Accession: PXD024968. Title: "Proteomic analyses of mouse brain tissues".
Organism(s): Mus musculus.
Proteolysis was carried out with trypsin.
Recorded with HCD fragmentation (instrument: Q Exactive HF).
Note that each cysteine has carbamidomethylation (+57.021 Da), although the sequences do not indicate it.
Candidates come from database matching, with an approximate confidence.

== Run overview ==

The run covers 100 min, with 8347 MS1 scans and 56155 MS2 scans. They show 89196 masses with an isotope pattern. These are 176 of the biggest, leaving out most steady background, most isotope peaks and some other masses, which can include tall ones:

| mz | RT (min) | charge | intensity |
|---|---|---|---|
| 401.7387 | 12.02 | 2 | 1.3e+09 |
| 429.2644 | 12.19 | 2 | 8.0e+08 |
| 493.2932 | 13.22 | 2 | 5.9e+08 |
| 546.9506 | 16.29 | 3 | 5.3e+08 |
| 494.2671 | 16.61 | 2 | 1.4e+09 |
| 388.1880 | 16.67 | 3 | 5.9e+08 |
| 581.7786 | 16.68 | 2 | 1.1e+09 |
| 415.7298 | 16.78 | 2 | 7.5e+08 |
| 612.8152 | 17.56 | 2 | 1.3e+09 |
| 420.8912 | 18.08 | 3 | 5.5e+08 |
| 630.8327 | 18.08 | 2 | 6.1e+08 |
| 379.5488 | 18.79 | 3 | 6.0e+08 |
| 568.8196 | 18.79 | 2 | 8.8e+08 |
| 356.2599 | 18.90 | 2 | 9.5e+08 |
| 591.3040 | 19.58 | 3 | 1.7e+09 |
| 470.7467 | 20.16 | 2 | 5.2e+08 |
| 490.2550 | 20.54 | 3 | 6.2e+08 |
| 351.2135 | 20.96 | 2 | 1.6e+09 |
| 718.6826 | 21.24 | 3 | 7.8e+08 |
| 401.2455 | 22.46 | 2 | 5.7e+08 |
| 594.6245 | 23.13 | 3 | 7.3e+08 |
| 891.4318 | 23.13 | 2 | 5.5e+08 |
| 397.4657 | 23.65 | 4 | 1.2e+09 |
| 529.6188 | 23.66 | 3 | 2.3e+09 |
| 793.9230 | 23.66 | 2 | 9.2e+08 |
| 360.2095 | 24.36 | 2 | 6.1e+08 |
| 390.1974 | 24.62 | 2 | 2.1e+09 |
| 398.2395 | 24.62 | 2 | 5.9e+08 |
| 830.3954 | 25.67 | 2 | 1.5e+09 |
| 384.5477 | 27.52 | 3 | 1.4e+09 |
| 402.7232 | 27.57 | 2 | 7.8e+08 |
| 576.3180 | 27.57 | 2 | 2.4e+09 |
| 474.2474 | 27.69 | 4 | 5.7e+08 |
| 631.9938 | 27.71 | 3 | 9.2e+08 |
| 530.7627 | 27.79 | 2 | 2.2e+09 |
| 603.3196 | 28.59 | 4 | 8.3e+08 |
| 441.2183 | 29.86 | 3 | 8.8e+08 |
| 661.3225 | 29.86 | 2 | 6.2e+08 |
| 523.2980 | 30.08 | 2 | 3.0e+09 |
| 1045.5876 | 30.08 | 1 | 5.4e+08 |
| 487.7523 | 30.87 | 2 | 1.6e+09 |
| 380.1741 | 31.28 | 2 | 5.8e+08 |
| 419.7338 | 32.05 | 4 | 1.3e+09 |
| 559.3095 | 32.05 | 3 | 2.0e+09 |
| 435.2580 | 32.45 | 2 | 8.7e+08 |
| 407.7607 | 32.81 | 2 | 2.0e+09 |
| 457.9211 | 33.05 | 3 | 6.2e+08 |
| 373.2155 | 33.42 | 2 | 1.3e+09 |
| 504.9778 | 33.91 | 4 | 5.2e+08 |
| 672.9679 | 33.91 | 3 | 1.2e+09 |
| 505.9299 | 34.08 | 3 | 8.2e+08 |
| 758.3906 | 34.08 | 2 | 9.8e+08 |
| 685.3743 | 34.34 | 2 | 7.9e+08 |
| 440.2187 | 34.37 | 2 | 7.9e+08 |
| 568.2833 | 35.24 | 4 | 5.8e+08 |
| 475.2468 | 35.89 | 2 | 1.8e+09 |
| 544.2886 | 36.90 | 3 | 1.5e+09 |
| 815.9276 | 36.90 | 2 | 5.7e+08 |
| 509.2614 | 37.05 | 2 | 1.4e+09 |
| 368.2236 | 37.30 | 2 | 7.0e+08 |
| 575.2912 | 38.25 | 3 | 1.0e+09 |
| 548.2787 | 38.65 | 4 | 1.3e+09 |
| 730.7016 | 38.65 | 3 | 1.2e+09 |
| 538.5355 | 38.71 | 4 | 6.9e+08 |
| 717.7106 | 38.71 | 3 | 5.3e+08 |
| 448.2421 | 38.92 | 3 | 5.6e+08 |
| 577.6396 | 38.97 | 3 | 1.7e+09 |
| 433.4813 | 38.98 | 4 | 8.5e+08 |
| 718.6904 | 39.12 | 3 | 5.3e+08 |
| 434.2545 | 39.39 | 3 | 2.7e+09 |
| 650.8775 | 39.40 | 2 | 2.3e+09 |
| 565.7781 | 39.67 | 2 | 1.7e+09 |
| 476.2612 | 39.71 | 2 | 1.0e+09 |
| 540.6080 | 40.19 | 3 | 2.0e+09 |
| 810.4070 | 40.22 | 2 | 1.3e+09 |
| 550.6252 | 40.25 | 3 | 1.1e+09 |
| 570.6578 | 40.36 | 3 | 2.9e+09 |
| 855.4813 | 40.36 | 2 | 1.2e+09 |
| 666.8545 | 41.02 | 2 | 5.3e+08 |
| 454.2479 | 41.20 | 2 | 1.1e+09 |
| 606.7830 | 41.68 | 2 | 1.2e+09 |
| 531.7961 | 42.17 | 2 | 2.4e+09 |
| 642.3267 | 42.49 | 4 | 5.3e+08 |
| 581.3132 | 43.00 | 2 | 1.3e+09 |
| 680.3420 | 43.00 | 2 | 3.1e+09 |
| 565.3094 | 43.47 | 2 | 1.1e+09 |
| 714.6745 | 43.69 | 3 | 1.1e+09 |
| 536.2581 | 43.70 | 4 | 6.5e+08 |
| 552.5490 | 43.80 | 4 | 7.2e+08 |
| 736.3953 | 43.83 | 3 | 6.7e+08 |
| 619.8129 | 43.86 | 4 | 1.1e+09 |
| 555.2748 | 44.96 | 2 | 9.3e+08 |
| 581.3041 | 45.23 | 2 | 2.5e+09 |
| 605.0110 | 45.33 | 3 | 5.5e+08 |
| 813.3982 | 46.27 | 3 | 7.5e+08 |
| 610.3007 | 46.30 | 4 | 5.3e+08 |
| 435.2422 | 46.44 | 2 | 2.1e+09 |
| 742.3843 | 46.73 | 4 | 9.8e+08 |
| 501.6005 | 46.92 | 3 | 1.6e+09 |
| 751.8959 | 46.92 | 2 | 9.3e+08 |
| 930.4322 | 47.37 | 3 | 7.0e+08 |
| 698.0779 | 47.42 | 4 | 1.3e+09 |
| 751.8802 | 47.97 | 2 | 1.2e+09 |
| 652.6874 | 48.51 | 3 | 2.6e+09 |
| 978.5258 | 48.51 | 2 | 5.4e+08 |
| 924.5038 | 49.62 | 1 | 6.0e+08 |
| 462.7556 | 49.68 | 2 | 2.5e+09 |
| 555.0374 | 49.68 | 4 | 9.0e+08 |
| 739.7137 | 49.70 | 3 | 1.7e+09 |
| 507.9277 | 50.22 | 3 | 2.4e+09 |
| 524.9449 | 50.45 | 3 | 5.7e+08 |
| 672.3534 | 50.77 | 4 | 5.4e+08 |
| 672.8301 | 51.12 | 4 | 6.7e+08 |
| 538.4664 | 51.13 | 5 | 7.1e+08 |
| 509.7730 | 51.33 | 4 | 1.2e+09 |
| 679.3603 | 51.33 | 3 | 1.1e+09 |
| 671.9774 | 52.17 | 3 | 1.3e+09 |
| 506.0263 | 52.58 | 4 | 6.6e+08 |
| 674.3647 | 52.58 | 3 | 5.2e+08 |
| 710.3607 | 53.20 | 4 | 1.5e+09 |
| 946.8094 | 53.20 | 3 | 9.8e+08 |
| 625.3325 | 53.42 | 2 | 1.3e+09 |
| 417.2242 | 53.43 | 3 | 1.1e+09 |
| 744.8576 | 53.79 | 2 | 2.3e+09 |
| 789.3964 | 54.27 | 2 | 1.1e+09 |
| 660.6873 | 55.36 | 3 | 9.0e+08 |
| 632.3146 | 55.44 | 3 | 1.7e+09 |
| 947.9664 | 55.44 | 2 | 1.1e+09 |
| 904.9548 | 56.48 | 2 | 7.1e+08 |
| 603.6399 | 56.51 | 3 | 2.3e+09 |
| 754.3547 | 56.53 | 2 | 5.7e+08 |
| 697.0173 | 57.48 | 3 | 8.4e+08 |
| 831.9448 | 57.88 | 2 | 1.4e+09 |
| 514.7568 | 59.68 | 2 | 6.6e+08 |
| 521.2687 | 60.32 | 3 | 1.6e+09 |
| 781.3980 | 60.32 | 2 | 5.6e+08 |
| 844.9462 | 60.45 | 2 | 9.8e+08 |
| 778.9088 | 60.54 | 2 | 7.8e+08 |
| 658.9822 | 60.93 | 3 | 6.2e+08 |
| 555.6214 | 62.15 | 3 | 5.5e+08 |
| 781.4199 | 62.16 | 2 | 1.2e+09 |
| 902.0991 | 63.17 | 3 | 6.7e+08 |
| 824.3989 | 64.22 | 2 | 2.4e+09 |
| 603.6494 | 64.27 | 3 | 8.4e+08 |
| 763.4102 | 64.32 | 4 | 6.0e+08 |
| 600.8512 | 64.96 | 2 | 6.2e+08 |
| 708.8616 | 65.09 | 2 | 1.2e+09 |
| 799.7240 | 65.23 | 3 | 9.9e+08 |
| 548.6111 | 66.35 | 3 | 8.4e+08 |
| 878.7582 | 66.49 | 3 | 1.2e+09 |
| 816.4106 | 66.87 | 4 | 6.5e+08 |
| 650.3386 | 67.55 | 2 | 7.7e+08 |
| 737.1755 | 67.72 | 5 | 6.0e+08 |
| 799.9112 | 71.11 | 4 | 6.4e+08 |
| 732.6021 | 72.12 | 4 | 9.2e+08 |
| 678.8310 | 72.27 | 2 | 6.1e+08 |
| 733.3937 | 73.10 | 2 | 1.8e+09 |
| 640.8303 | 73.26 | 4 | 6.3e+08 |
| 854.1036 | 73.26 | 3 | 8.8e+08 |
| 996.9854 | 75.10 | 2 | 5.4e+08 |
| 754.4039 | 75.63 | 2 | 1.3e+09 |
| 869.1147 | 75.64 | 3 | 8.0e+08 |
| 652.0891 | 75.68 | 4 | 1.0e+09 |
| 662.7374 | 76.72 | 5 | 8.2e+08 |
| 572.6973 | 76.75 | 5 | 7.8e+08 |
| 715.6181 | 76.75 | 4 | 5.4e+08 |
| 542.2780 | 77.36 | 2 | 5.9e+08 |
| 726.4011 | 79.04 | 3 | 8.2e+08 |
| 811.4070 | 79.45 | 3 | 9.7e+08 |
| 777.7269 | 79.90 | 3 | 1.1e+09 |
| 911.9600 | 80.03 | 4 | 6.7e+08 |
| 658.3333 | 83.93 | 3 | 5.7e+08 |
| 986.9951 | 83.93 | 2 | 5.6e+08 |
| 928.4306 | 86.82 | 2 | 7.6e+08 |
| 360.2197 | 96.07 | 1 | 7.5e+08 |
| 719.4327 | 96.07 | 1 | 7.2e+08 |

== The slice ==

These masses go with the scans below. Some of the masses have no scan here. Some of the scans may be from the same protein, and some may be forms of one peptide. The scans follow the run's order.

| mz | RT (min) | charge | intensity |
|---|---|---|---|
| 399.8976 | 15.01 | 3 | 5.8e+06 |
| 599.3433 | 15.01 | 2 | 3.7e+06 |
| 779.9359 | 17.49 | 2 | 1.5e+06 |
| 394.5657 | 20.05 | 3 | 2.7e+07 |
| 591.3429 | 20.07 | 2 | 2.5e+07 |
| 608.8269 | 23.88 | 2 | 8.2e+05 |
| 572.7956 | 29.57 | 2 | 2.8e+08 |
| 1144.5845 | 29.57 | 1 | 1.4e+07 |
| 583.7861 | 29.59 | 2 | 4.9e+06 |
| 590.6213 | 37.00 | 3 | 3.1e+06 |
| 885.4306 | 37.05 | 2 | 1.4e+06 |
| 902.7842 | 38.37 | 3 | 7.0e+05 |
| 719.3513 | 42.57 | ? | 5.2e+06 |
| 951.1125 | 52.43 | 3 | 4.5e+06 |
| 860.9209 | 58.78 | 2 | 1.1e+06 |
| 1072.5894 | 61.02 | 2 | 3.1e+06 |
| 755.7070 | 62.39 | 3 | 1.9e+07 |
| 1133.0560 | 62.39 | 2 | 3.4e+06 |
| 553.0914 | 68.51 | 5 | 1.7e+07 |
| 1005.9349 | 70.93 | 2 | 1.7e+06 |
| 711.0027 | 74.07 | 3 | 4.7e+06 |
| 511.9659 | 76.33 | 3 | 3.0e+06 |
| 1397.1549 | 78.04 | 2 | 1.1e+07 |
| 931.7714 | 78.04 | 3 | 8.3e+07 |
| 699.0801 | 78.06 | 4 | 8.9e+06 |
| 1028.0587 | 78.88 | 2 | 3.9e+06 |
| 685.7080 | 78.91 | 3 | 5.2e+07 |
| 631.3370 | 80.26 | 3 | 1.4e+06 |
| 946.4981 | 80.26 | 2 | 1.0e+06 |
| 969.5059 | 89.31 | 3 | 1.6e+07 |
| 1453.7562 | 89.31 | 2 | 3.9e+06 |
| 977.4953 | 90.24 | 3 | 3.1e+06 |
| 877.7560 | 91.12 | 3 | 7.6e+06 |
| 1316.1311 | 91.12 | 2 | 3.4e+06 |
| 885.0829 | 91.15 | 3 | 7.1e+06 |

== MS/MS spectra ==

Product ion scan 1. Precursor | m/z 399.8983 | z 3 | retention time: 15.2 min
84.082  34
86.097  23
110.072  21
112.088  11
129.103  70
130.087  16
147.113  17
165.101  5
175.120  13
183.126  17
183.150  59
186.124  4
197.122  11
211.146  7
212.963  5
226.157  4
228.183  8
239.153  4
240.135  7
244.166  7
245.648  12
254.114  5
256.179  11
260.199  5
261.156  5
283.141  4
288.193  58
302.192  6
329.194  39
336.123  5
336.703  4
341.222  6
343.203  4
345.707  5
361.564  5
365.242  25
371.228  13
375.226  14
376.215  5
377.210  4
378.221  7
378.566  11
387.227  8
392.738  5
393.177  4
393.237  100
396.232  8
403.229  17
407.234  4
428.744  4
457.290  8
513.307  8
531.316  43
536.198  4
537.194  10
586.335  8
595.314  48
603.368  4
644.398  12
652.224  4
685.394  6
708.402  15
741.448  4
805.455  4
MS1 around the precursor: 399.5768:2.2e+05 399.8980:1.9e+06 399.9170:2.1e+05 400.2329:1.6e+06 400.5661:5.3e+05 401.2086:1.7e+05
Interpretation: RVHPISTM[+15.9949]IK
Est. probability: 99%
Interpreted peaks:
| m/z | ion |
|---|---|
| 84.08 | immonium K-NH3 |
| 86.10 | immonium L/I |
| 110.07 | immonium H |
| 112.09 | immonium R-NH3 |
| 129.10 | y1-H2O |
| 130.09 | y1-NH3 |
| 147.11 | y1 |
| 183.15 | internal PI-CO |
| 197.12 | b3 2+ |
| 211.15 | internal PI |
| 228.18 | a2 |
| 239.15 | b2-NH3 |
| 245.65 | b4 2+ |
| 256.18 | b2 |
| 260.20 | y2 |
| 302.19 | b5 2+ |
| 336.12 | internal STM[+15.9949] |
| 336.70 | b6-H2O 2+ |
| 345.71 | b6 2+ |
| 365.24 | a3 |
| 371.23 | y7-CH4SO 2+ |
| 375.23 | b3-H2O |
| 376.22 | b3-NH3 |
| 378.57 | parent-CH4SO 3+ |
| 387.23 | b7-H2O 2+ |
| 393.24 | b3 |
| 396.23 | b7 2+ |
| 403.23 | y7 2+ |
| 407.23 | y3 |
| 531.32 | y5-CH4SO |
| 595.31 | y5 |
| 603.37 | b5 |
| 644.40 | y6-CH4SO |
| 708.40 | y6 |
| 805.46 | y7 |

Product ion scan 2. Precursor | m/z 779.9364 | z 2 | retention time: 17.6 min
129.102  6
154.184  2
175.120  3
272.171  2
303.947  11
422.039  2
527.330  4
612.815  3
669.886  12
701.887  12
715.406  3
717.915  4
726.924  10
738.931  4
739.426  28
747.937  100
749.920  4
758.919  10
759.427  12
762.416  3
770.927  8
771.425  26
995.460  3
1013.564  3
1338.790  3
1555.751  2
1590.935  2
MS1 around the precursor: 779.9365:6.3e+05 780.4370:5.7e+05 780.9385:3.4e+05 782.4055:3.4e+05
Interpretation: unassigned

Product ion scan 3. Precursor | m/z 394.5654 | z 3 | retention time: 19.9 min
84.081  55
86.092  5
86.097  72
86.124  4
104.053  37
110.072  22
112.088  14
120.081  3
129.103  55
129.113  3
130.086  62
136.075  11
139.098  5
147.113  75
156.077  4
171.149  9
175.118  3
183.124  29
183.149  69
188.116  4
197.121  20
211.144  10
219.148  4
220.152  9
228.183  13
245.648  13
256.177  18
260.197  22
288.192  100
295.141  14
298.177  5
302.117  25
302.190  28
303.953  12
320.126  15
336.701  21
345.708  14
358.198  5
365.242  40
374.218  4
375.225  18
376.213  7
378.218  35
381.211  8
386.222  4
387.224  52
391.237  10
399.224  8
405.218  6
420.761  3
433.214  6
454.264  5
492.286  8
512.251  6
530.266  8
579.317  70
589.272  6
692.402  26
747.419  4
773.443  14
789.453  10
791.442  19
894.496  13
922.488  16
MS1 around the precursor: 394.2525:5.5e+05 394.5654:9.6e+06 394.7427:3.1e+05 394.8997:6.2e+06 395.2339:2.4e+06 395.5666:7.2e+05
Relative to scan 1, this peptide measures about 16.00 Da lighter. The peaks in common include scan 1's b2, b3 2+, b4 2+, b5 2+, b6 2+, y1 and y2. Moved by the same mass: that scan's y3 to 391.24, y5 to 579.32, y6 to 692.40, y7 to 789.45.
Interpretation: RVHPISTMIK
Est. probability: 99%
Interpreted peaks:
| m/z | ion |
|---|---|
| 84.08 | immonium K-NH3 |
| 86.10 | immonium L/I |
| 104.05 | immonium M |
| 110.07 | immonium H |
| 112.09 | immonium R-NH3 |
| 120.08 | b2-NH3 2+ |
| 129.10 | y1-H2O |
| 129.11 | a1 |
| 130.09 | y1-NH3 |
| 147.11 | y1 |
| 183.15 | internal PI-CO |
| 188.12 | b3-H2O 2+ |
| 197.12 | b3 2+ |
| 211.14 | internal PI |
| 228.18 | a2 |
| 245.65 | b4 2+ |
| 256.18 | b2 |
| 260.20 | y2 |
| 298.18 | internal PIS |
| 302.12 | internal STM-H2O |
| 302.19 | b5 2+ |
| 320.13 | internal STM |
| 336.70 | b6-H2O 2+ |
| 345.71 | b6 2+ |
| 365.24 | a3 |
| 375.23 | b3-H2O |
| 376.21 | b3-NH3 |
| 386.22 | y7-H2O 2+ |
| 387.22 | b7-H2O 2+ |
| 391.24 | y3 |
| 399.22 | internal PIST |
| 433.21 | internal ISTM |
| 492.29 | y4 |
| 530.27 | internal PISTM |
| 579.32 | y5 |
| 692.40 | y6 |
| 773.44 | b7-H2O |
| 789.45 | y7 |
| 894.50 | a8 |
| 922.49 | b8 |

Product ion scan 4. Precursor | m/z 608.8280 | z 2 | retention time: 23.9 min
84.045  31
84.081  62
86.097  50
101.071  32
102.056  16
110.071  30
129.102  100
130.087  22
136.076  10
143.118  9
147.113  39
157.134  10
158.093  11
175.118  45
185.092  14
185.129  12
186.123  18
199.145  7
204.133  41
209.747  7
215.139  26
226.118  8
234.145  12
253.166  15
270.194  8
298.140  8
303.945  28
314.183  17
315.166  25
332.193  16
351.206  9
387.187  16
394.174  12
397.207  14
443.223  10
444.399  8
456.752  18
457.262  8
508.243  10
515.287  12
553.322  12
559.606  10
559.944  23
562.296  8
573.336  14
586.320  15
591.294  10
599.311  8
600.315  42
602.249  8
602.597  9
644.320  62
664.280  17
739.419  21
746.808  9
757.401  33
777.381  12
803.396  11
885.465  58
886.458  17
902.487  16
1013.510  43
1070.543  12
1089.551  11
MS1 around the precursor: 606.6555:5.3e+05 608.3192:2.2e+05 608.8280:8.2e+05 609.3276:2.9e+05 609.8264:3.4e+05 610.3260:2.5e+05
Interpretation: MVQERQLQGK
Est. probability: 85%
Also possible: MVQERLQQGK [5%]
Interpreted peaks, assuming the first:
| m/z | ion |
|---|---|
| 84.05 | immonium E-H2O |
| 84.08 | immonium K-NH3 |
| 86.10 | immonium L/I |
| 101.07 | immonium Q |
| 102.06 | immonium E |
| 129.10 | y1-H2O |
| 130.09 | y1-NH3 |
| 147.11 | y1 |
| 186.12 | y2-H2O |
| 204.13 | y2 |
| 314.18 | y3-H2O |
| 315.17 | y3-NH3 |
| 332.19 | y3 |
| 573.34 | y5 |
| 600.32 | parent-NH3 2+ |
| 644.32 | b5 |
| 885.47 | b7 |
| 1070.54 | b9 |

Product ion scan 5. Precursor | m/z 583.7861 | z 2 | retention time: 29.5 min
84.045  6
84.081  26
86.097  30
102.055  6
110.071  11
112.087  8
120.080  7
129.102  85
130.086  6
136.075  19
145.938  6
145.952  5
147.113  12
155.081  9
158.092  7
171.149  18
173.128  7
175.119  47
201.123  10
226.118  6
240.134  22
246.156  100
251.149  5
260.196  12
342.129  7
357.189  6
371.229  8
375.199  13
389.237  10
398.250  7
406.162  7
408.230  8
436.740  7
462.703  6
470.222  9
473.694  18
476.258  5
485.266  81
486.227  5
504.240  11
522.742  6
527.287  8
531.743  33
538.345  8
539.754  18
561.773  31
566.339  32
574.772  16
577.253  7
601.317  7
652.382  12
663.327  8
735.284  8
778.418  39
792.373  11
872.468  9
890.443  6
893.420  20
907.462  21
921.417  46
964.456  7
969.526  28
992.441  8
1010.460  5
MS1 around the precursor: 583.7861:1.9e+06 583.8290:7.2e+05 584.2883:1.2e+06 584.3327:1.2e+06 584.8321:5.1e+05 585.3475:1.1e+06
Interpretation: VTLTPEEEAR and a sodium ion in place of a proton (+21.982 Da), position not fixed by the fragments
Est. probability: 90%
Interpreted peaks:
| m/z | ion |
|---|---|
| 84.05 | immonium E-H2O |
| 86.10 | immonium L/I |
| 102.06 | immonium E |
| 112.09 | immonium R-NH3 |
| 158.09 | y1-NH3 |
| 173.13 | a2 |
| 175.12 | y1 |
| 201.12 | b2 |
| 246.16 | y2 |
| 357.19 | y3-H2O |
| 375.20 | y3 |
| 486.23 | y4-H2O |
| 504.24 | y4 |
| 663.33 | b6 |
| 735.28 | y6-NH3 |
| 792.37 | b7 |
| 893.42 | a8 |
| 921.42 | b8 |

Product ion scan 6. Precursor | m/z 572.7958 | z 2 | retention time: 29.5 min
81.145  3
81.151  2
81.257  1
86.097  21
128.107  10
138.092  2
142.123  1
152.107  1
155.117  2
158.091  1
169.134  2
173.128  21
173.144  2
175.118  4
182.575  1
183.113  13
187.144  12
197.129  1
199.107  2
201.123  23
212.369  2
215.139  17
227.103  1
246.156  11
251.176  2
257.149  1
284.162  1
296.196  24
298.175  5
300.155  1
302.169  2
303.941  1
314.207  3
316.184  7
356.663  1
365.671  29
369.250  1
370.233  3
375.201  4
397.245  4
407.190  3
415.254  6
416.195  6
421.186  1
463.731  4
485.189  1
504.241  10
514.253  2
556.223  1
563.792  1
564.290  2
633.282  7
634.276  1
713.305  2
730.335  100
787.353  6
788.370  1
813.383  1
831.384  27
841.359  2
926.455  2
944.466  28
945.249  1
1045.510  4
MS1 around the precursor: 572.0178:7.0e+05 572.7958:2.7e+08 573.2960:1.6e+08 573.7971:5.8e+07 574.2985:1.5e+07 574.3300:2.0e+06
Relative to scan 5, the neutral mass is about 21.98 Da lighter. Recurring here: scan 5's b2, y1, y2, y3 and y4.
Interpretation: VTLTPEEEAR
Est. probability: 99%
Interpreted peaks:
| m/z | ion |
|---|---|
| 86.10 | immonium L/I |
| 158.09 | y1-NH3 |
| 173.13 | a2 |
| 175.12 | y1 |
| 183.11 | b2-H2O |
| 187.14 | internal TL-CO |
| 197.13 | internal TL-H2O |
| 199.11 | internal TP |
| 201.12 | b2 |
| 215.14 | internal TL |
| 227.10 | internal PE |
| 246.16 | y2 |
| 296.20 | b3-H2O |
| 298.18 | internal TLT-H2O |
| 314.21 | b3 |
| 316.18 | internal TLT |
| 356.66 | y6-H2O 2+ |
| 365.67 | y6 2+ |
| 375.20 | y3 |
| 397.25 | b4-H2O |
| 407.19 | y7-H2O 2+ |
| 415.25 | b4 |
| 416.20 | y7 2+ |
| 463.73 | y8-H2O 2+ |
| 485.19 | internal PEEE |
| 504.24 | y4 |
| 514.25 | y9-H2O 2+ |
| 556.22 | internal PEEEA |
| 563.79 | parent-H2O 2+ |
| 564.29 | parent-H2O 2+ iso1 |
| 633.28 | y5 |
| 713.31 | y6-NH3 |
| 730.34 | y6 |
| 831.38 | y7 |
| 926.46 | y8-H2O |
| 944.47 | y8 |
| 1045.51 | y9 |

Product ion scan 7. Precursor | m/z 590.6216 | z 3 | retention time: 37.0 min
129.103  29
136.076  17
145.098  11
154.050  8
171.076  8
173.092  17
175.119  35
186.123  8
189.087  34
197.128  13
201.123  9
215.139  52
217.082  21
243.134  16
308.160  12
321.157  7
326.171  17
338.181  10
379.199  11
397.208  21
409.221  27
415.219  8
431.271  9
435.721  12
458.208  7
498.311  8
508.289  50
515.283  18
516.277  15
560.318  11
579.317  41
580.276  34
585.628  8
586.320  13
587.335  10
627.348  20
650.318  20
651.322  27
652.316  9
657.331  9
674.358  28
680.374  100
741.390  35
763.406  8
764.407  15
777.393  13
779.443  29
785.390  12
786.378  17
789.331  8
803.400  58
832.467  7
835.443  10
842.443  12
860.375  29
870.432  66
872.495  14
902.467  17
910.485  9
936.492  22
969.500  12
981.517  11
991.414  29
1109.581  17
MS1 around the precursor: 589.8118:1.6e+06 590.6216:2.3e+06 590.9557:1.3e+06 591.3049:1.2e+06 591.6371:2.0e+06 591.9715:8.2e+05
Interpretation: SEDGSGKGAAMVTAVAYR
Est. probability: 99%
Interpreted peaks:
| m/z | ion |
|---|---|
| 136.08 | immonium Y |
| 175.12 | y1 |
| 189.09 | a2 |
| 217.08 | b2 |
| 321.16 | y2-NH3 |
| 338.18 | y2 |
| 409.22 | y3 |
| 508.29 | y4 |
| 680.37 | y6 |
| 777.39 | y16 2+ |
| 779.44 | y7 |
| 789.33 | b9 |
| 860.38 | b10 |
| 910.49 | y8 |
| 981.52 | y9 |
| 991.41 | b11 |
| 1109.58 | y11 |
Probably co-isolated: VRELENEVENEQKR, 3+, precursor 591.30. Ions: y3 431.27, y4 560.32, b5 627.35, y5 674.36, b6 741.39, y6 803.40, b7 870.43, y7 902.47, b8 969.50

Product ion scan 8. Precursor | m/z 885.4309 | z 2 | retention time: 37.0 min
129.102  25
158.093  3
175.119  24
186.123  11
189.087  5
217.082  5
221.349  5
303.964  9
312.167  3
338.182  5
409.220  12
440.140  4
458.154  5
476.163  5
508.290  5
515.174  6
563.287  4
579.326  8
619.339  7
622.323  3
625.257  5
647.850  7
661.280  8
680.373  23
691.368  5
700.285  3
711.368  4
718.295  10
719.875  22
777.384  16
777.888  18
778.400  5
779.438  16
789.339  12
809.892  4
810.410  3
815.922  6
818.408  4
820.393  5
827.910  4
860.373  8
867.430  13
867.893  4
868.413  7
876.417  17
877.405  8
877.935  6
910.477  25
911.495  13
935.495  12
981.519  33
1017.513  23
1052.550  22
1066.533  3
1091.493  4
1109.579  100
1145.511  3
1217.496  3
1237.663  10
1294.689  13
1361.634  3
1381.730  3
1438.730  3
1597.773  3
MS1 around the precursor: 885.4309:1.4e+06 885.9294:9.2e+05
The same neutral mass as scan 7, in a different charge state and at about the same time. Recurring here: scan 7's y3, y4, y6, y7, y8, y9, y11 and y16 2+.
Interpretation: SEDGSGKGAAMVTAVAYR
Est. probability: 99%
Interpreted peaks:
| m/z | ion |
|---|---|
| 158.09 | y1-NH3 |
| 175.12 | y1 |
| 186.12 | internal GK |
| 189.09 | a2 |
| 217.08 | b2 |
| 338.18 | y2 |
| 409.22 | y3 |
| 458.15 | b5-H2O |
| 476.16 | b5 |
| 508.29 | y4 |
| 515.17 | b6-H2O |
| 579.33 | y5 |
| 619.34 | y12 2+ |
| 647.85 | y13 2+ |
| 661.28 | b7 |
| 680.37 | y6 |
| 691.37 | y14 2+ |
| 700.29 | b8-H2O |
| 711.37 | y15-NH3 2+ |
| 718.30 | b8 |
| 719.88 | y15 2+ |
| 777.38 | y16 2+ |
| 777.89 | y16 2+ iso1 |
| 779.44 | y7 |
| 789.34 | b9 |
| 860.37 | b10 |
| 876.42 | parent-H2O 2+ |
| 910.48 | y8 |
| 981.52 | y9 |
| 1052.55 | y10 |
| 1109.58 | y11 |
| 1237.66 | y12 |
| 1294.69 | y13 |
| 1361.63 | b15 |
| 1381.73 | y14 |
| 1438.73 | y15 |

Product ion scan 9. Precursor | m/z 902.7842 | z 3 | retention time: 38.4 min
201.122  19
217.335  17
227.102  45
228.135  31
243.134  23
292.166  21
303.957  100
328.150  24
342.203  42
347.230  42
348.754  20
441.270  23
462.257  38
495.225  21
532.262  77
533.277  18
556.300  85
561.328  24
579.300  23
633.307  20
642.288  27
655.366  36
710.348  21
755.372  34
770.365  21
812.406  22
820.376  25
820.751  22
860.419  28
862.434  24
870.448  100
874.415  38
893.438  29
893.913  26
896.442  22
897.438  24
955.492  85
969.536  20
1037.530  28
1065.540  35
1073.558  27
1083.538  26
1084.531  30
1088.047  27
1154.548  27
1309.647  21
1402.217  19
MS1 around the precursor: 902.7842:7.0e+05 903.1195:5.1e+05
Interpretation: EVEHFLKAEPEKN[+0.9840]GEVVHTPETSV
Est. probability: 80%
Interpreted peaks:
| m/z | ion |
|---|---|
| 201.12 | a2 |
| 328.15 | internal TPE |
| 495.23 | b4 |
| 532.26 | y5 |
| 533.28 | b9-H2O 2+ |
| 633.31 | y6 |
| 642.29 | b5 |
| 755.37 | b6 |
| 770.37 | y7 |
| 812.41 | y15 2+ |
| 1037.53 | b18 2+ |
| 1065.54 | b9-H2O |
| 1083.54 | b9 |
| 1088.05 | b19 2+ |
| 1154.55 | y11 |
| 1309.65 | b11 |

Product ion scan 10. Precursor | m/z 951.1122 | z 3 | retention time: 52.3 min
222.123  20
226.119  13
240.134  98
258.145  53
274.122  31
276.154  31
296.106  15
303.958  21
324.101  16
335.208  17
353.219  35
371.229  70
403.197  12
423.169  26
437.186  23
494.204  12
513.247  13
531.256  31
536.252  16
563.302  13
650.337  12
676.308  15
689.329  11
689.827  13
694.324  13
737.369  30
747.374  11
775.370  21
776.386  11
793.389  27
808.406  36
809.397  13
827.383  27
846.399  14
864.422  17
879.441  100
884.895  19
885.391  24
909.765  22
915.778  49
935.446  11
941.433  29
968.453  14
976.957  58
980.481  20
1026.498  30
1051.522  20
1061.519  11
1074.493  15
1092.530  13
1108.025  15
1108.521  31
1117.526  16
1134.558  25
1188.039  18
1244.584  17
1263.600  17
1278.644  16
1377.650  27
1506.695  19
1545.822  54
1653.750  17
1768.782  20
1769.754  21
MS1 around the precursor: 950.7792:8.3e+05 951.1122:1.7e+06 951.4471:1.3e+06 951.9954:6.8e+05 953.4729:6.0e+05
Interpretation: not identified

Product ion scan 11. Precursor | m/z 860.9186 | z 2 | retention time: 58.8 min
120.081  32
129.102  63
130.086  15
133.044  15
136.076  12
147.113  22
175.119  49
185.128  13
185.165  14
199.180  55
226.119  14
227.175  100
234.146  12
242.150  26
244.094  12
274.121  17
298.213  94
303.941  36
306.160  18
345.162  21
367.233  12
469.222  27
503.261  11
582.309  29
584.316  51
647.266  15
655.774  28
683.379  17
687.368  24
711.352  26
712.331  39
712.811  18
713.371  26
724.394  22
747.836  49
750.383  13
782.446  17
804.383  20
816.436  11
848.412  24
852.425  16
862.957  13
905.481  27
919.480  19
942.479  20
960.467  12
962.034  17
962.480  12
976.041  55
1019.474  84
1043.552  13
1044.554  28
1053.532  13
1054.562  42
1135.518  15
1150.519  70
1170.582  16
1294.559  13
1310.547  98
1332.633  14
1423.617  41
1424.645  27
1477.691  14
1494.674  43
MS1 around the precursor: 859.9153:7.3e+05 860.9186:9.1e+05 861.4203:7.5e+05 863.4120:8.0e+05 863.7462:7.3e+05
Interpretation: ILALCMGNHELYMR
Est. probability: 99%
Interpreted peaks:
| m/z | ion |
|---|---|
| 133.04 | immonium C(cam) |
| 136.08 | immonium Y |
| 175.12 | y1 |
| 185.13 | internal LA |
| 199.18 | a2 |
| 227.18 | b2 |
| 274.12 | internal LC |
| 298.21 | b3 |
| 306.16 | y2 |
| 345.16 | internal ALC |
| 469.22 | y3 |
| 582.31 | y4 |
| 647.27 | y10-NH3 2+ |
| 655.77 | y10 2+ |
| 711.35 | y5 |
| 712.33 | y11 2+ |
| 747.84 | y12 2+ |
| 804.38 | y13 2+ |
| 848.41 | y6 |
| 1019.47 | y8 |
| 1150.52 | y9 |
| 1310.55 | y10 |
| 1423.62 | y11 |
| 1494.67 | y12 |

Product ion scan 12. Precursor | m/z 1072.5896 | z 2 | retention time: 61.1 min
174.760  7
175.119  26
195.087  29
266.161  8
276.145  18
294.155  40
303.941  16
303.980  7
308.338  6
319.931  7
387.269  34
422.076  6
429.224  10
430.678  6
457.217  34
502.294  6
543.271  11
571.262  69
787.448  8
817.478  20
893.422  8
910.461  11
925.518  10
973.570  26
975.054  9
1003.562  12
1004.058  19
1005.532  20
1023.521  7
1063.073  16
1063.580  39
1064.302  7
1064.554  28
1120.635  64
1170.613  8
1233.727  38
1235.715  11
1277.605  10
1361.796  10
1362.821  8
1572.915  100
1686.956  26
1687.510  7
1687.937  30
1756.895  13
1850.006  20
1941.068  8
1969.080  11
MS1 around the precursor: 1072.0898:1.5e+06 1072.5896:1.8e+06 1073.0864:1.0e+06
Interpretation: no reliable match
A peptide near this m/z would explain some peaks: HGVYNPNKIFGVTTLDIVR, 2+, precursor 1072.09. Ions: y1 175.12, b2 195.09, b3 294.16, y3 387.27, b4 457.22, b5 571.26, y7 817.48, y9 973.57, y10 1120.64, b10 1170.61, y11 1233.73, y14 1572.92, y15 1686.96, b16 1756.90, y16 1850.01

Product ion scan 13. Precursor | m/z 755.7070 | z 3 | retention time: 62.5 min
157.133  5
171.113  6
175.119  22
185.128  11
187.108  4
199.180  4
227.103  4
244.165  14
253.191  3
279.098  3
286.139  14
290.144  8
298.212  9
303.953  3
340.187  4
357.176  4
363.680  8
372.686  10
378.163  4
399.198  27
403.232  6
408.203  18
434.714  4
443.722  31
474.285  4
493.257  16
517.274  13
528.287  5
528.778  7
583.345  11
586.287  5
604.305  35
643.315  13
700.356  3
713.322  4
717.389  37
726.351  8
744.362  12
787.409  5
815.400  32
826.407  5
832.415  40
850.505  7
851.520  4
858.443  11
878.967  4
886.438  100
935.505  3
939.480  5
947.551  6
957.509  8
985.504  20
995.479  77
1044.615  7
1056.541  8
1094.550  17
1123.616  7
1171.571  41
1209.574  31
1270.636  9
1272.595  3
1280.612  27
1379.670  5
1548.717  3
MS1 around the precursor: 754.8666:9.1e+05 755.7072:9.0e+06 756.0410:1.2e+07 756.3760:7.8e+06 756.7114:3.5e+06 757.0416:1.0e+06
Interpretation: RGTGGVDTAAVADVYDISNIDR
Est. probability: 99%
Interpreted peaks:
| m/z | ion |
|---|---|
| 171.11 | internal AV |
| 175.12 | y1 |
| 279.10 | internal YD |
| 286.14 | internal VAD |
| 290.14 | y2 |
| 357.18 | internal AVAD |
| 363.68 | b8-H2O 2+ |
| 372.69 | b8 2+ |
| 378.16 | internal DVY |
| 399.20 | b9-H2O 2+ |
| 403.23 | y3 |
| 408.20 | b9 2+ |
| 434.71 | b10-H2O 2+ |
| 443.72 | b10 2+ |
| 493.26 | b11 2+ |
| 517.27 | y4 |
| 528.29 | b6 |
| 528.78 | b12 2+ |
| 586.29 | b13 2+ |
| 604.31 | y5 |
| 643.32 | b7 |
| 700.36 | y6-NH3 |
| 717.39 | y6 |
| 726.35 | b8-H2O |
| 744.36 | b8 |
| 787.41 | a9 |
| 815.40 | b9 |
| 832.42 | y7 |
| 858.44 | a10 |
| 886.44 | b10 |
| 957.51 | a11 |
| 985.50 | b11 |
| 995.48 | y8 |
| 1056.54 | b12 |
| 1094.55 | y9 |
| 1171.57 | b13 |
| 1209.57 | y10 |
| 1270.64 | b14 |
| 1280.61 | y11 |
| 1379.67 | y12 |
| 1548.72 | b16 |

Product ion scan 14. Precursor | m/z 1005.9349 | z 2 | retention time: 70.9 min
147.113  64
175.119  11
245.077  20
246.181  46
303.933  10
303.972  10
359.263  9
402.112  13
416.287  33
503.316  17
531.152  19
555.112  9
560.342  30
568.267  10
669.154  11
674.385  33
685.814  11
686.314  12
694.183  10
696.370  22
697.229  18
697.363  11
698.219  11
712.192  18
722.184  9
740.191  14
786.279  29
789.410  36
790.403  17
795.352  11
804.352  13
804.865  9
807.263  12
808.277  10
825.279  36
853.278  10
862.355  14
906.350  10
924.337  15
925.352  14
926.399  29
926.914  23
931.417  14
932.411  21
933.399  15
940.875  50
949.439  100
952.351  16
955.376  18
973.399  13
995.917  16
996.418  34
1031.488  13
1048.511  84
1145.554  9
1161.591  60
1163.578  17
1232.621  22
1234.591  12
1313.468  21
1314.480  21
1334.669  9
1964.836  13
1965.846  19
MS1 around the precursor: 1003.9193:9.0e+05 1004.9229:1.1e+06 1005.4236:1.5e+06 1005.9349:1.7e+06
Interpretation: CDDEGTTALVCDNGSGLVK
Est. probability: 90%
Interpreted peaks:
| m/z | ion |
|---|---|
| 147.11 | y1 |
| 245.08 | internal DE |
| 246.18 | y2 |
| 359.26 | y3 |
| 416.29 | y4 |
| 503.32 | y5 |
| 560.34 | y6 |
| 674.39 | y7 |
| 789.41 | y8 |
| 932.41 | y9-NH3 |
| 949.44 | y9 |
| 1031.49 | y10-NH3 |
| 1048.51 | y10 |
| 1161.59 | y11 |
| 1232.62 | y12 |

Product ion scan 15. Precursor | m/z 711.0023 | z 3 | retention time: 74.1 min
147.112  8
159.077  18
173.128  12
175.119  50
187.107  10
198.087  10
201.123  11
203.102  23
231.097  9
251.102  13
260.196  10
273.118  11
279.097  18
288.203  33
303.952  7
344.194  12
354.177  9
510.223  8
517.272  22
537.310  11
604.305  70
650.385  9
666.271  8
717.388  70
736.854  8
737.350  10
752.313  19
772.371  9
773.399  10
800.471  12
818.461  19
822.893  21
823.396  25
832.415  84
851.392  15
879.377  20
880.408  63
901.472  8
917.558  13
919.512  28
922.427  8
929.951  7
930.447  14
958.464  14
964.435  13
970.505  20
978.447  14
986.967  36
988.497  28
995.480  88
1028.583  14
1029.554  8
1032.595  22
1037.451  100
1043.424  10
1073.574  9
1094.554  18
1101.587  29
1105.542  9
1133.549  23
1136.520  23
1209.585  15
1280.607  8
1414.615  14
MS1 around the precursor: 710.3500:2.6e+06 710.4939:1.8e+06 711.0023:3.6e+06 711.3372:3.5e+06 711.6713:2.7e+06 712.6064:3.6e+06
Interpretation: no reliable match

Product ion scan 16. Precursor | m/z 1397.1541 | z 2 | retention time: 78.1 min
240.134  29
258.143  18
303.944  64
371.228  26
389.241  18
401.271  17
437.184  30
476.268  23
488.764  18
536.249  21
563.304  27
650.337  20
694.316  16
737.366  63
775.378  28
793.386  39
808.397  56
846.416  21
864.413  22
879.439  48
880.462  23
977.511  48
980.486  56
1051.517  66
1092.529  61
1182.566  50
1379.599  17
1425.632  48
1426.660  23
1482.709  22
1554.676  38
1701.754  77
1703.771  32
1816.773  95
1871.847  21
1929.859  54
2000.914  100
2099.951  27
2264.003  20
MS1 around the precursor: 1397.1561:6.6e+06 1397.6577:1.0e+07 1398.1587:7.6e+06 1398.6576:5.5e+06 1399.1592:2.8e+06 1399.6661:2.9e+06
Interpretation: EKLCYVALDFENEMATAASSSSLEK
Est. probability: 99%
Interpreted peaks:
| m/z | ion |
|---|---|
| 240.13 | b2-H2O |
| 258.14 | b2 |
| 371.23 | b3 |
| 389.24 | y3 |
| 437.18 | internal LCY |
| 476.27 | y4 |
| 536.25 | internal LCYV |
| 563.30 | y5 |
| 650.34 | y6 |
| 694.32 | b5 |
| 737.37 | y7 |
| 775.38 | b6-H2O |
| 793.39 | b6 |
| 808.40 | y8 |
| 846.42 | b7-H2O |
| 864.41 | b7 |
| 879.44 | y9 |
| 977.51 | b8 |
| 980.49 | y10 |
| 1051.52 | y11 |
| 1092.53 | b9 |
| 1182.57 | y12 |
| 1425.63 | y14 |
| 1482.71 | b12 |
| 1554.68 | y15 |
| 1701.75 | y16 |
| 1816.77 | y17 |
| 1929.86 | y18 |
| 2000.91 | y19 |
| 2099.95 | y20 |

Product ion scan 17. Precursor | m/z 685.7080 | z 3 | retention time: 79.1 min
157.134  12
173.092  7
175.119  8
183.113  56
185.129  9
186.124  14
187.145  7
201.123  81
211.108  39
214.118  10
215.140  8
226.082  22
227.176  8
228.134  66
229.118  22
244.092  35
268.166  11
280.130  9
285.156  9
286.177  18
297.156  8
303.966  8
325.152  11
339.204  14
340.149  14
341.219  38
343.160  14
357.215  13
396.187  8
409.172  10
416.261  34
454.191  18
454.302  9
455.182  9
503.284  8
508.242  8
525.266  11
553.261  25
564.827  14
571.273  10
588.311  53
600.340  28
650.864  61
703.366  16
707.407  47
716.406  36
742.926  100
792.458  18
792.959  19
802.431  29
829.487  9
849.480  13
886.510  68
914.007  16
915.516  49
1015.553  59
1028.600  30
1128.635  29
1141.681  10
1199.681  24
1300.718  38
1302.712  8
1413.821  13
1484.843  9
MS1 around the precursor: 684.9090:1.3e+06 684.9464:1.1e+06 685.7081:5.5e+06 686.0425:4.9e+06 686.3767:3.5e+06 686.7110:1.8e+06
Interpretation: EVENVAITALEGLKGDLAGR
Est. probability: 99%
Interpreted peaks:
| m/z | ion |
|---|---|
| 157.13 | internal AI-CO |
| 173.09 | internal TA |
| 175.12 | y1 |
| 185.13 | internal AI |
| 186.12 | internal KG |
| 187.15 | internal IT-CO |
| 201.12 | a2 |
| 211.11 | b2-H2O |
| 214.12 | internal NV |
| 215.14 | internal IT |
| 226.08 | internal EN-H2O |
| 229.12 | b2 |
| 244.09 | internal EN |
| 268.17 | internal AIT-H2O |
| 285.16 | internal NVA |
| 286.18 | internal AIT |
| 325.15 | internal VEN-H2O |
| 340.15 | b3-H2O |
| 343.16 | internal VEN |
| 357.22 | internal AITA |
| 416.26 | y4 |
| 454.19 | b4-H2O |
| 455.18 | b4-NH3 |
| 553.26 | b5-H2O |
| 564.83 | y11 2+ |
| 571.27 | b5 |
| 588.31 | y6 |
| 600.34 | y12 2+ |
| 650.86 | y13 2+ |
| 707.41 | y14 2+ |
| 716.41 | y7 |
| 742.93 | y15 2+ |
| 792.46 | y16 2+ |
| 792.96 | y16 2+ iso1 |
| 829.49 | y8 |
| 849.48 | y17 2+ |
| 886.51 | y9 |
| 914.01 | y18 2+ |
| 1015.55 | y10 |
| 1128.64 | y11 |
| 1199.68 | y12 |
| 1300.72 | y13 |
| 1413.82 | y14 |
| 1484.84 | y15 |
Probably co-isolated: LNIIIVAEGAIDK, 2+, precursor 684.91. Ions: b2 228.13, b3 341.22, b4 454.30, y5 503.28, y7 703.37, y8 802.43, y9 915.52, y10 1028.60, y11 1141.68

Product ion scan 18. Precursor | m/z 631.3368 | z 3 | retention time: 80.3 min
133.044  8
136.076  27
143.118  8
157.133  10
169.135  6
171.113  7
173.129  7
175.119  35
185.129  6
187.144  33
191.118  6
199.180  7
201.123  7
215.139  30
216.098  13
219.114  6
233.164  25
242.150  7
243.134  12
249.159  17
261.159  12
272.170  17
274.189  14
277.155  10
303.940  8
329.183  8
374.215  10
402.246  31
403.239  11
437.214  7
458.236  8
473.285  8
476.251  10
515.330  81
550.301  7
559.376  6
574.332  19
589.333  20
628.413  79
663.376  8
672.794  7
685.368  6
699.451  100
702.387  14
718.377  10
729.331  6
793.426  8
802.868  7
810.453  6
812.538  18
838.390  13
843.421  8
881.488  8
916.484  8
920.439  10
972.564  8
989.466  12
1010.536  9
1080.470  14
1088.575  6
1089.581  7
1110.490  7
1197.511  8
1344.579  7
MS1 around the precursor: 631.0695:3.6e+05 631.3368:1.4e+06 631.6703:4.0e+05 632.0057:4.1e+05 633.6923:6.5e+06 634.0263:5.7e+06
Interpretation: FLSQIESDCLALLQVR
Est. probability: 99%
Interpreted peaks:
| m/z | ion |
|---|---|
| 133.04 | immonium C(cam) |
| 157.13 | internal LA-CO |
| 173.13 | internal LS-CO |
| 175.12 | y1 |
| 185.13 | internal LA |
| 201.12 | internal LS |
| 215.14 | internal IE-CO |
| 216.10 | internal SQ |
| 233.16 | a2 |
| 242.15 | internal QI |
| 243.13 | internal IE |
| 261.16 | b2 |
| 274.19 | y2 |
| 329.18 | internal LSQ |
| 402.25 | y3 |
| 458.24 | b4-H2O |
| 476.25 | b4 |
| 515.33 | y4 |
| 589.33 | b5 |
| 628.41 | y5 |
| 699.45 | y6 |
| 718.38 | b6 |
| 812.54 | y7 |
| 920.44 | b8 |
| 972.56 | y8 |
| 1080.47 | b9 |

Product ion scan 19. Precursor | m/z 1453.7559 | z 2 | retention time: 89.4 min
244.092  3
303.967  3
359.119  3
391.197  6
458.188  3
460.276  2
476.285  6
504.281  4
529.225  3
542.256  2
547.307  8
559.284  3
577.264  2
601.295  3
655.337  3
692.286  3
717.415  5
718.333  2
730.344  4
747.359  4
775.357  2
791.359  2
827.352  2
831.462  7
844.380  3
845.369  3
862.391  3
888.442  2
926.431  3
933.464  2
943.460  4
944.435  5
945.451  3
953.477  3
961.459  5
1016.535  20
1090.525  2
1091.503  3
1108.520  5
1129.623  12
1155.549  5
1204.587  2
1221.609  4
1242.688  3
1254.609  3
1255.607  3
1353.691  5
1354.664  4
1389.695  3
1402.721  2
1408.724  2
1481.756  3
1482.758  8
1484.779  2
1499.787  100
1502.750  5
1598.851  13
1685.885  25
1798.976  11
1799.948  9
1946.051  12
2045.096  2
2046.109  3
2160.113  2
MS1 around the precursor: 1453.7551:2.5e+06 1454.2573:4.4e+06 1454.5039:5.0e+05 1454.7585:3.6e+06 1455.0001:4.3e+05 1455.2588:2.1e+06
Interpretation: GLYGINEDVFLSVPCILGQNGISDVVK
Est. probability: 99%
Interpreted peaks:
| m/z | ion |
|---|---|
| 244.09 | internal NE |
| 359.12 | internal NED |
| 391.20 | b4 |
| 458.19 | internal NEDV |
| 460.28 | y4 |
| 476.29 | a5 |
| 504.28 | b5 |
| 547.31 | y5 |
| 601.30 | b6-NH3 |
| 717.42 | y7 |
| 730.34 | b7-NH3 |
| 747.36 | b7 |
| 831.46 | y8 |
| 844.38 | b8-H2O |
| 845.37 | b8-NH3 |
| 862.39 | b8 |
| 933.46 | a9 |
| 943.46 | b9-H2O |
| 944.44 | b9-NH3 |
| 961.46 | b9 |
| 1016.54 | y10 |
| 1090.53 | b10-H2O |
| 1091.50 | b10-NH3 |
| 1108.52 | b10 |
| 1129.62 | y11 |
| 1204.59 | b11-NH3 |
| 1221.61 | b11 |
| 1242.69 | y12 |
| 1389.70 | b13-H2O |
| 1402.72 | y13 |
| 1481.76 | y14-H2O |
| 1482.76 | y14-NH3 |
| 1499.79 | y14 |
| 1598.85 | y15 |
| 1685.89 | y16 |
| 1798.98 | y17 |
| 1946.05 | y18 |
| 2045.10 | y19 |
| 2046.11 | y19 iso1 |
| 2160.11 | y20 |

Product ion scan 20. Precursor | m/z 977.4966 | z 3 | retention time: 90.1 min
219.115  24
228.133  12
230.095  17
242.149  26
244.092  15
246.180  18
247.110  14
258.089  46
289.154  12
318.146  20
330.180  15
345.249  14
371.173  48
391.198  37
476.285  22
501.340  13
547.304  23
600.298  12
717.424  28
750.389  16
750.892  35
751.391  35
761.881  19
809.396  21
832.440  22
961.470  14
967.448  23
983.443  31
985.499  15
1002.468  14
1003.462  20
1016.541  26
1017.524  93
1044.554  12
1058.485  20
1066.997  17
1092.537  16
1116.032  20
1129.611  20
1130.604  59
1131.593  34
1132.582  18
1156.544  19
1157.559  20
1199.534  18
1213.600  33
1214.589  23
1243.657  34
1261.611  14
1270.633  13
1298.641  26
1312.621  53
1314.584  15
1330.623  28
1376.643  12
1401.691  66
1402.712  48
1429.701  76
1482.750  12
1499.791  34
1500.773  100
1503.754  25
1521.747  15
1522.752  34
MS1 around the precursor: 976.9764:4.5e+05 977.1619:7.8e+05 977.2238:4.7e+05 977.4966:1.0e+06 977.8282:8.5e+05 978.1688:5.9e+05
Interpretation: no confident match

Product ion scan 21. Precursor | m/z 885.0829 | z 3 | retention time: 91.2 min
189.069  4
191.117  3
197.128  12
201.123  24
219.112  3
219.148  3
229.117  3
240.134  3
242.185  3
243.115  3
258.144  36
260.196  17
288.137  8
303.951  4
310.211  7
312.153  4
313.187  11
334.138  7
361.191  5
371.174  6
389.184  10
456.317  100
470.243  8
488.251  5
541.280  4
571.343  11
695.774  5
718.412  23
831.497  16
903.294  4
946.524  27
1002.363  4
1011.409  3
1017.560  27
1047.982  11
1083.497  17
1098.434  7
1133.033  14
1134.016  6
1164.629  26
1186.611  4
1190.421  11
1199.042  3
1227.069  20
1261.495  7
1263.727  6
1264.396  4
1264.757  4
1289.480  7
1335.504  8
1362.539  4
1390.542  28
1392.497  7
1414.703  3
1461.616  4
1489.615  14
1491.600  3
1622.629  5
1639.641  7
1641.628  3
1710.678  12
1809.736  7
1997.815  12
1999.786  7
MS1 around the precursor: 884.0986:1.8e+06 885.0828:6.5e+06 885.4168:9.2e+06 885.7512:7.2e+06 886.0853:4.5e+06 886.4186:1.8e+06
Interpretation: unknown

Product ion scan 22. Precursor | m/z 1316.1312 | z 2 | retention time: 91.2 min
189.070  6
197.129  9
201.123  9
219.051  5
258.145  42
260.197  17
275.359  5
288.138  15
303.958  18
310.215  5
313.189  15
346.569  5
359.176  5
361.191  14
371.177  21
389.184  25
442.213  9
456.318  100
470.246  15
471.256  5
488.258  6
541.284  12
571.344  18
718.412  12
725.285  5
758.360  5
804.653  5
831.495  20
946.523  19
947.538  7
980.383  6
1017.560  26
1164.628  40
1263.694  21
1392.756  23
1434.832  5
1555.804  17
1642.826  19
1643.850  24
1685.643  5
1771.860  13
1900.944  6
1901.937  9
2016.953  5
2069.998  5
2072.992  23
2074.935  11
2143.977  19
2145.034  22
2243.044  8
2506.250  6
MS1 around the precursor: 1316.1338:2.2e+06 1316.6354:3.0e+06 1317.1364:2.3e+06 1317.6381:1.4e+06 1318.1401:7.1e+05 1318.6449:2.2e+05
Interpretation: TVGMVAGDEESYEVFADLFDPVIK
Est. probability: 99%
Interpreted peaks:
| m/z | ion |
|---|---|
| 189.07 | internal GM |
| 197.13 | internal PV |
| 201.12 | b2 |
| 258.15 | b3 |
| 260.20 | y2 |
| 288.14 | internal VGM |
| 310.22 | internal PVI |
| 359.18 | internal GMVA |
| 361.19 | a4 |
| 371.18 | b4-H2O |
| 389.18 | b4 |
| 456.32 | y4 |
| 470.25 | b5-H2O |
| 488.26 | b5 |
| 541.28 | b6-H2O |
| 571.34 | y5 |
| 718.41 | y6 |
| 831.50 | y7 |
| 946.52 | y8 |
| 1017.56 | y9 |
| 1164.63 | y10 |
| 1263.69 | y11 |
| 1555.80 | y13 |
| 1642.83 | y14 |
| 1771.86 | y15 |

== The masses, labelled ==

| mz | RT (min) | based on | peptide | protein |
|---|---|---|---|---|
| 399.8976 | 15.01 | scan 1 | RVHPISTM[+15.9949]IK | Ldha |
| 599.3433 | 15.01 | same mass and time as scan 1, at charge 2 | RVHPISTM[+15.9949]IK | Ldha |
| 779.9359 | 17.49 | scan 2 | unlabelled | - |
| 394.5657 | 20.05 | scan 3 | RVHPISTMIK | Ldha |
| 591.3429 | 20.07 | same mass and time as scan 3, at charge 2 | RVHPISTMIK | Ldha |
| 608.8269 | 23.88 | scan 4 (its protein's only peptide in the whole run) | MVQERQLQGK | Clec4b1 (rests on one peptide) |
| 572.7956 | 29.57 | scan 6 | VTLTPEEEAR | Ldha |
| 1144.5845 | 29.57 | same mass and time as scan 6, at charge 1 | VTLTPEEEAR | Ldha |
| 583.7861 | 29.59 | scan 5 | VTLTPEEEAR + a sodium ion in place of a proton (+21.982 Da) (site open) | Ldha |
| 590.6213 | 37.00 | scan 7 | SEDGSGKGAAMVTAVAYR | Hk2 |
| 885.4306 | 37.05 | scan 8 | SEDGSGKGAAMVTAVAYR | Hk2 |
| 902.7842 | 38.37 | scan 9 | EVEHFLKAEPEKN[+0.9840]GEVVHTPETSV (uncertain) | Slc16a3, if the peptide is right |
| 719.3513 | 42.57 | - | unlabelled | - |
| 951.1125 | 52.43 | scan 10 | unlabelled | - |
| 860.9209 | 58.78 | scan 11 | ILALCMGNHELYMR | Rdx (or a close relative) |
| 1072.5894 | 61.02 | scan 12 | unlabelled | - |
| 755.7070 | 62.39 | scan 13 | RGTGGVDTAAVADVYDISNIDR | Ckmt2 |
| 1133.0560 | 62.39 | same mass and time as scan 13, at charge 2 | RGTGGVDTAAVADVYDISNIDR | Ckmt2 |
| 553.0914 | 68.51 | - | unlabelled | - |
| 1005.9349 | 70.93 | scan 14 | CDDEGTTALVCDNGSGLVK | a variant or close relative of Acta1 |
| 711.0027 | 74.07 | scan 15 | unlabelled | - |
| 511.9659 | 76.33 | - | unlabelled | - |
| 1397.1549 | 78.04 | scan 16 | EKLCYVALDFENEMATAASSSSLEK | Acta1 (or a close relative) |
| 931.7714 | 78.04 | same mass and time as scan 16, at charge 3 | EKLCYVALDFENEMATAASSSSLEK | Acta1 (or a close relative) |
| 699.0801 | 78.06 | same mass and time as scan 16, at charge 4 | EKLCYVALDFENEMATAASSSSLEK | Acta1 (or a close relative) |
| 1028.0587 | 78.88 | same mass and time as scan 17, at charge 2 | EVENVAITALEGLKGDLAGR | Ckmt2 |
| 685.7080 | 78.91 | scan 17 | EVENVAITALEGLKGDLAGR | Ckmt2 |
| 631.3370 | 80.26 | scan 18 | FLSQIESDCLALLQVR | Hk2 |
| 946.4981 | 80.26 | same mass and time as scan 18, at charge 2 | FLSQIESDCLALLQVR | Hk2 |
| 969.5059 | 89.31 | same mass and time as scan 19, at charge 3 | GLYGINEDVFLSVPCILGQNGISDVVK | Ldha |
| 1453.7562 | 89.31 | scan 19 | GLYGINEDVFLSVPCILGQNGISDVVK | Ldha |
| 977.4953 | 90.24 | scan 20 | unlabelled | - |
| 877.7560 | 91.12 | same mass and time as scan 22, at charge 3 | TVGMVAGDEESYEVFADLFDPVIK | Ckmt2 |
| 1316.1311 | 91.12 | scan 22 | TVGMVAGDEESYEVFADLFDPVIK | Ckmt2 |
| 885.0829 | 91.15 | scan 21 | unlabelled | - |

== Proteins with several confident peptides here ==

- Scans 1, 3, 5, 6 and 19: 3 peptides of L-lactate dehydrogenase A chain (Ldha, P06151). These scans cover residues 269-315 of its 332 residues.
- Scans 7, 8 and 18: 2 peptides of Hexokinase-2 (Hk2, O08528). These scans cover residues 445-462 and 786-801 of its 917 residues.
- Scans 13, 17 and 22: 3 peptides of Creatine kinase S-type, mitochondrial (Ckmt2, Q6P8J7). These scans cover residues 105-128, 187-206 and 354-375 of its 419 residues.
- Scans 14 and 16: 2 peptides of Actin, alpha skeletal muscle (Acta1, P68134) or of its close relatives.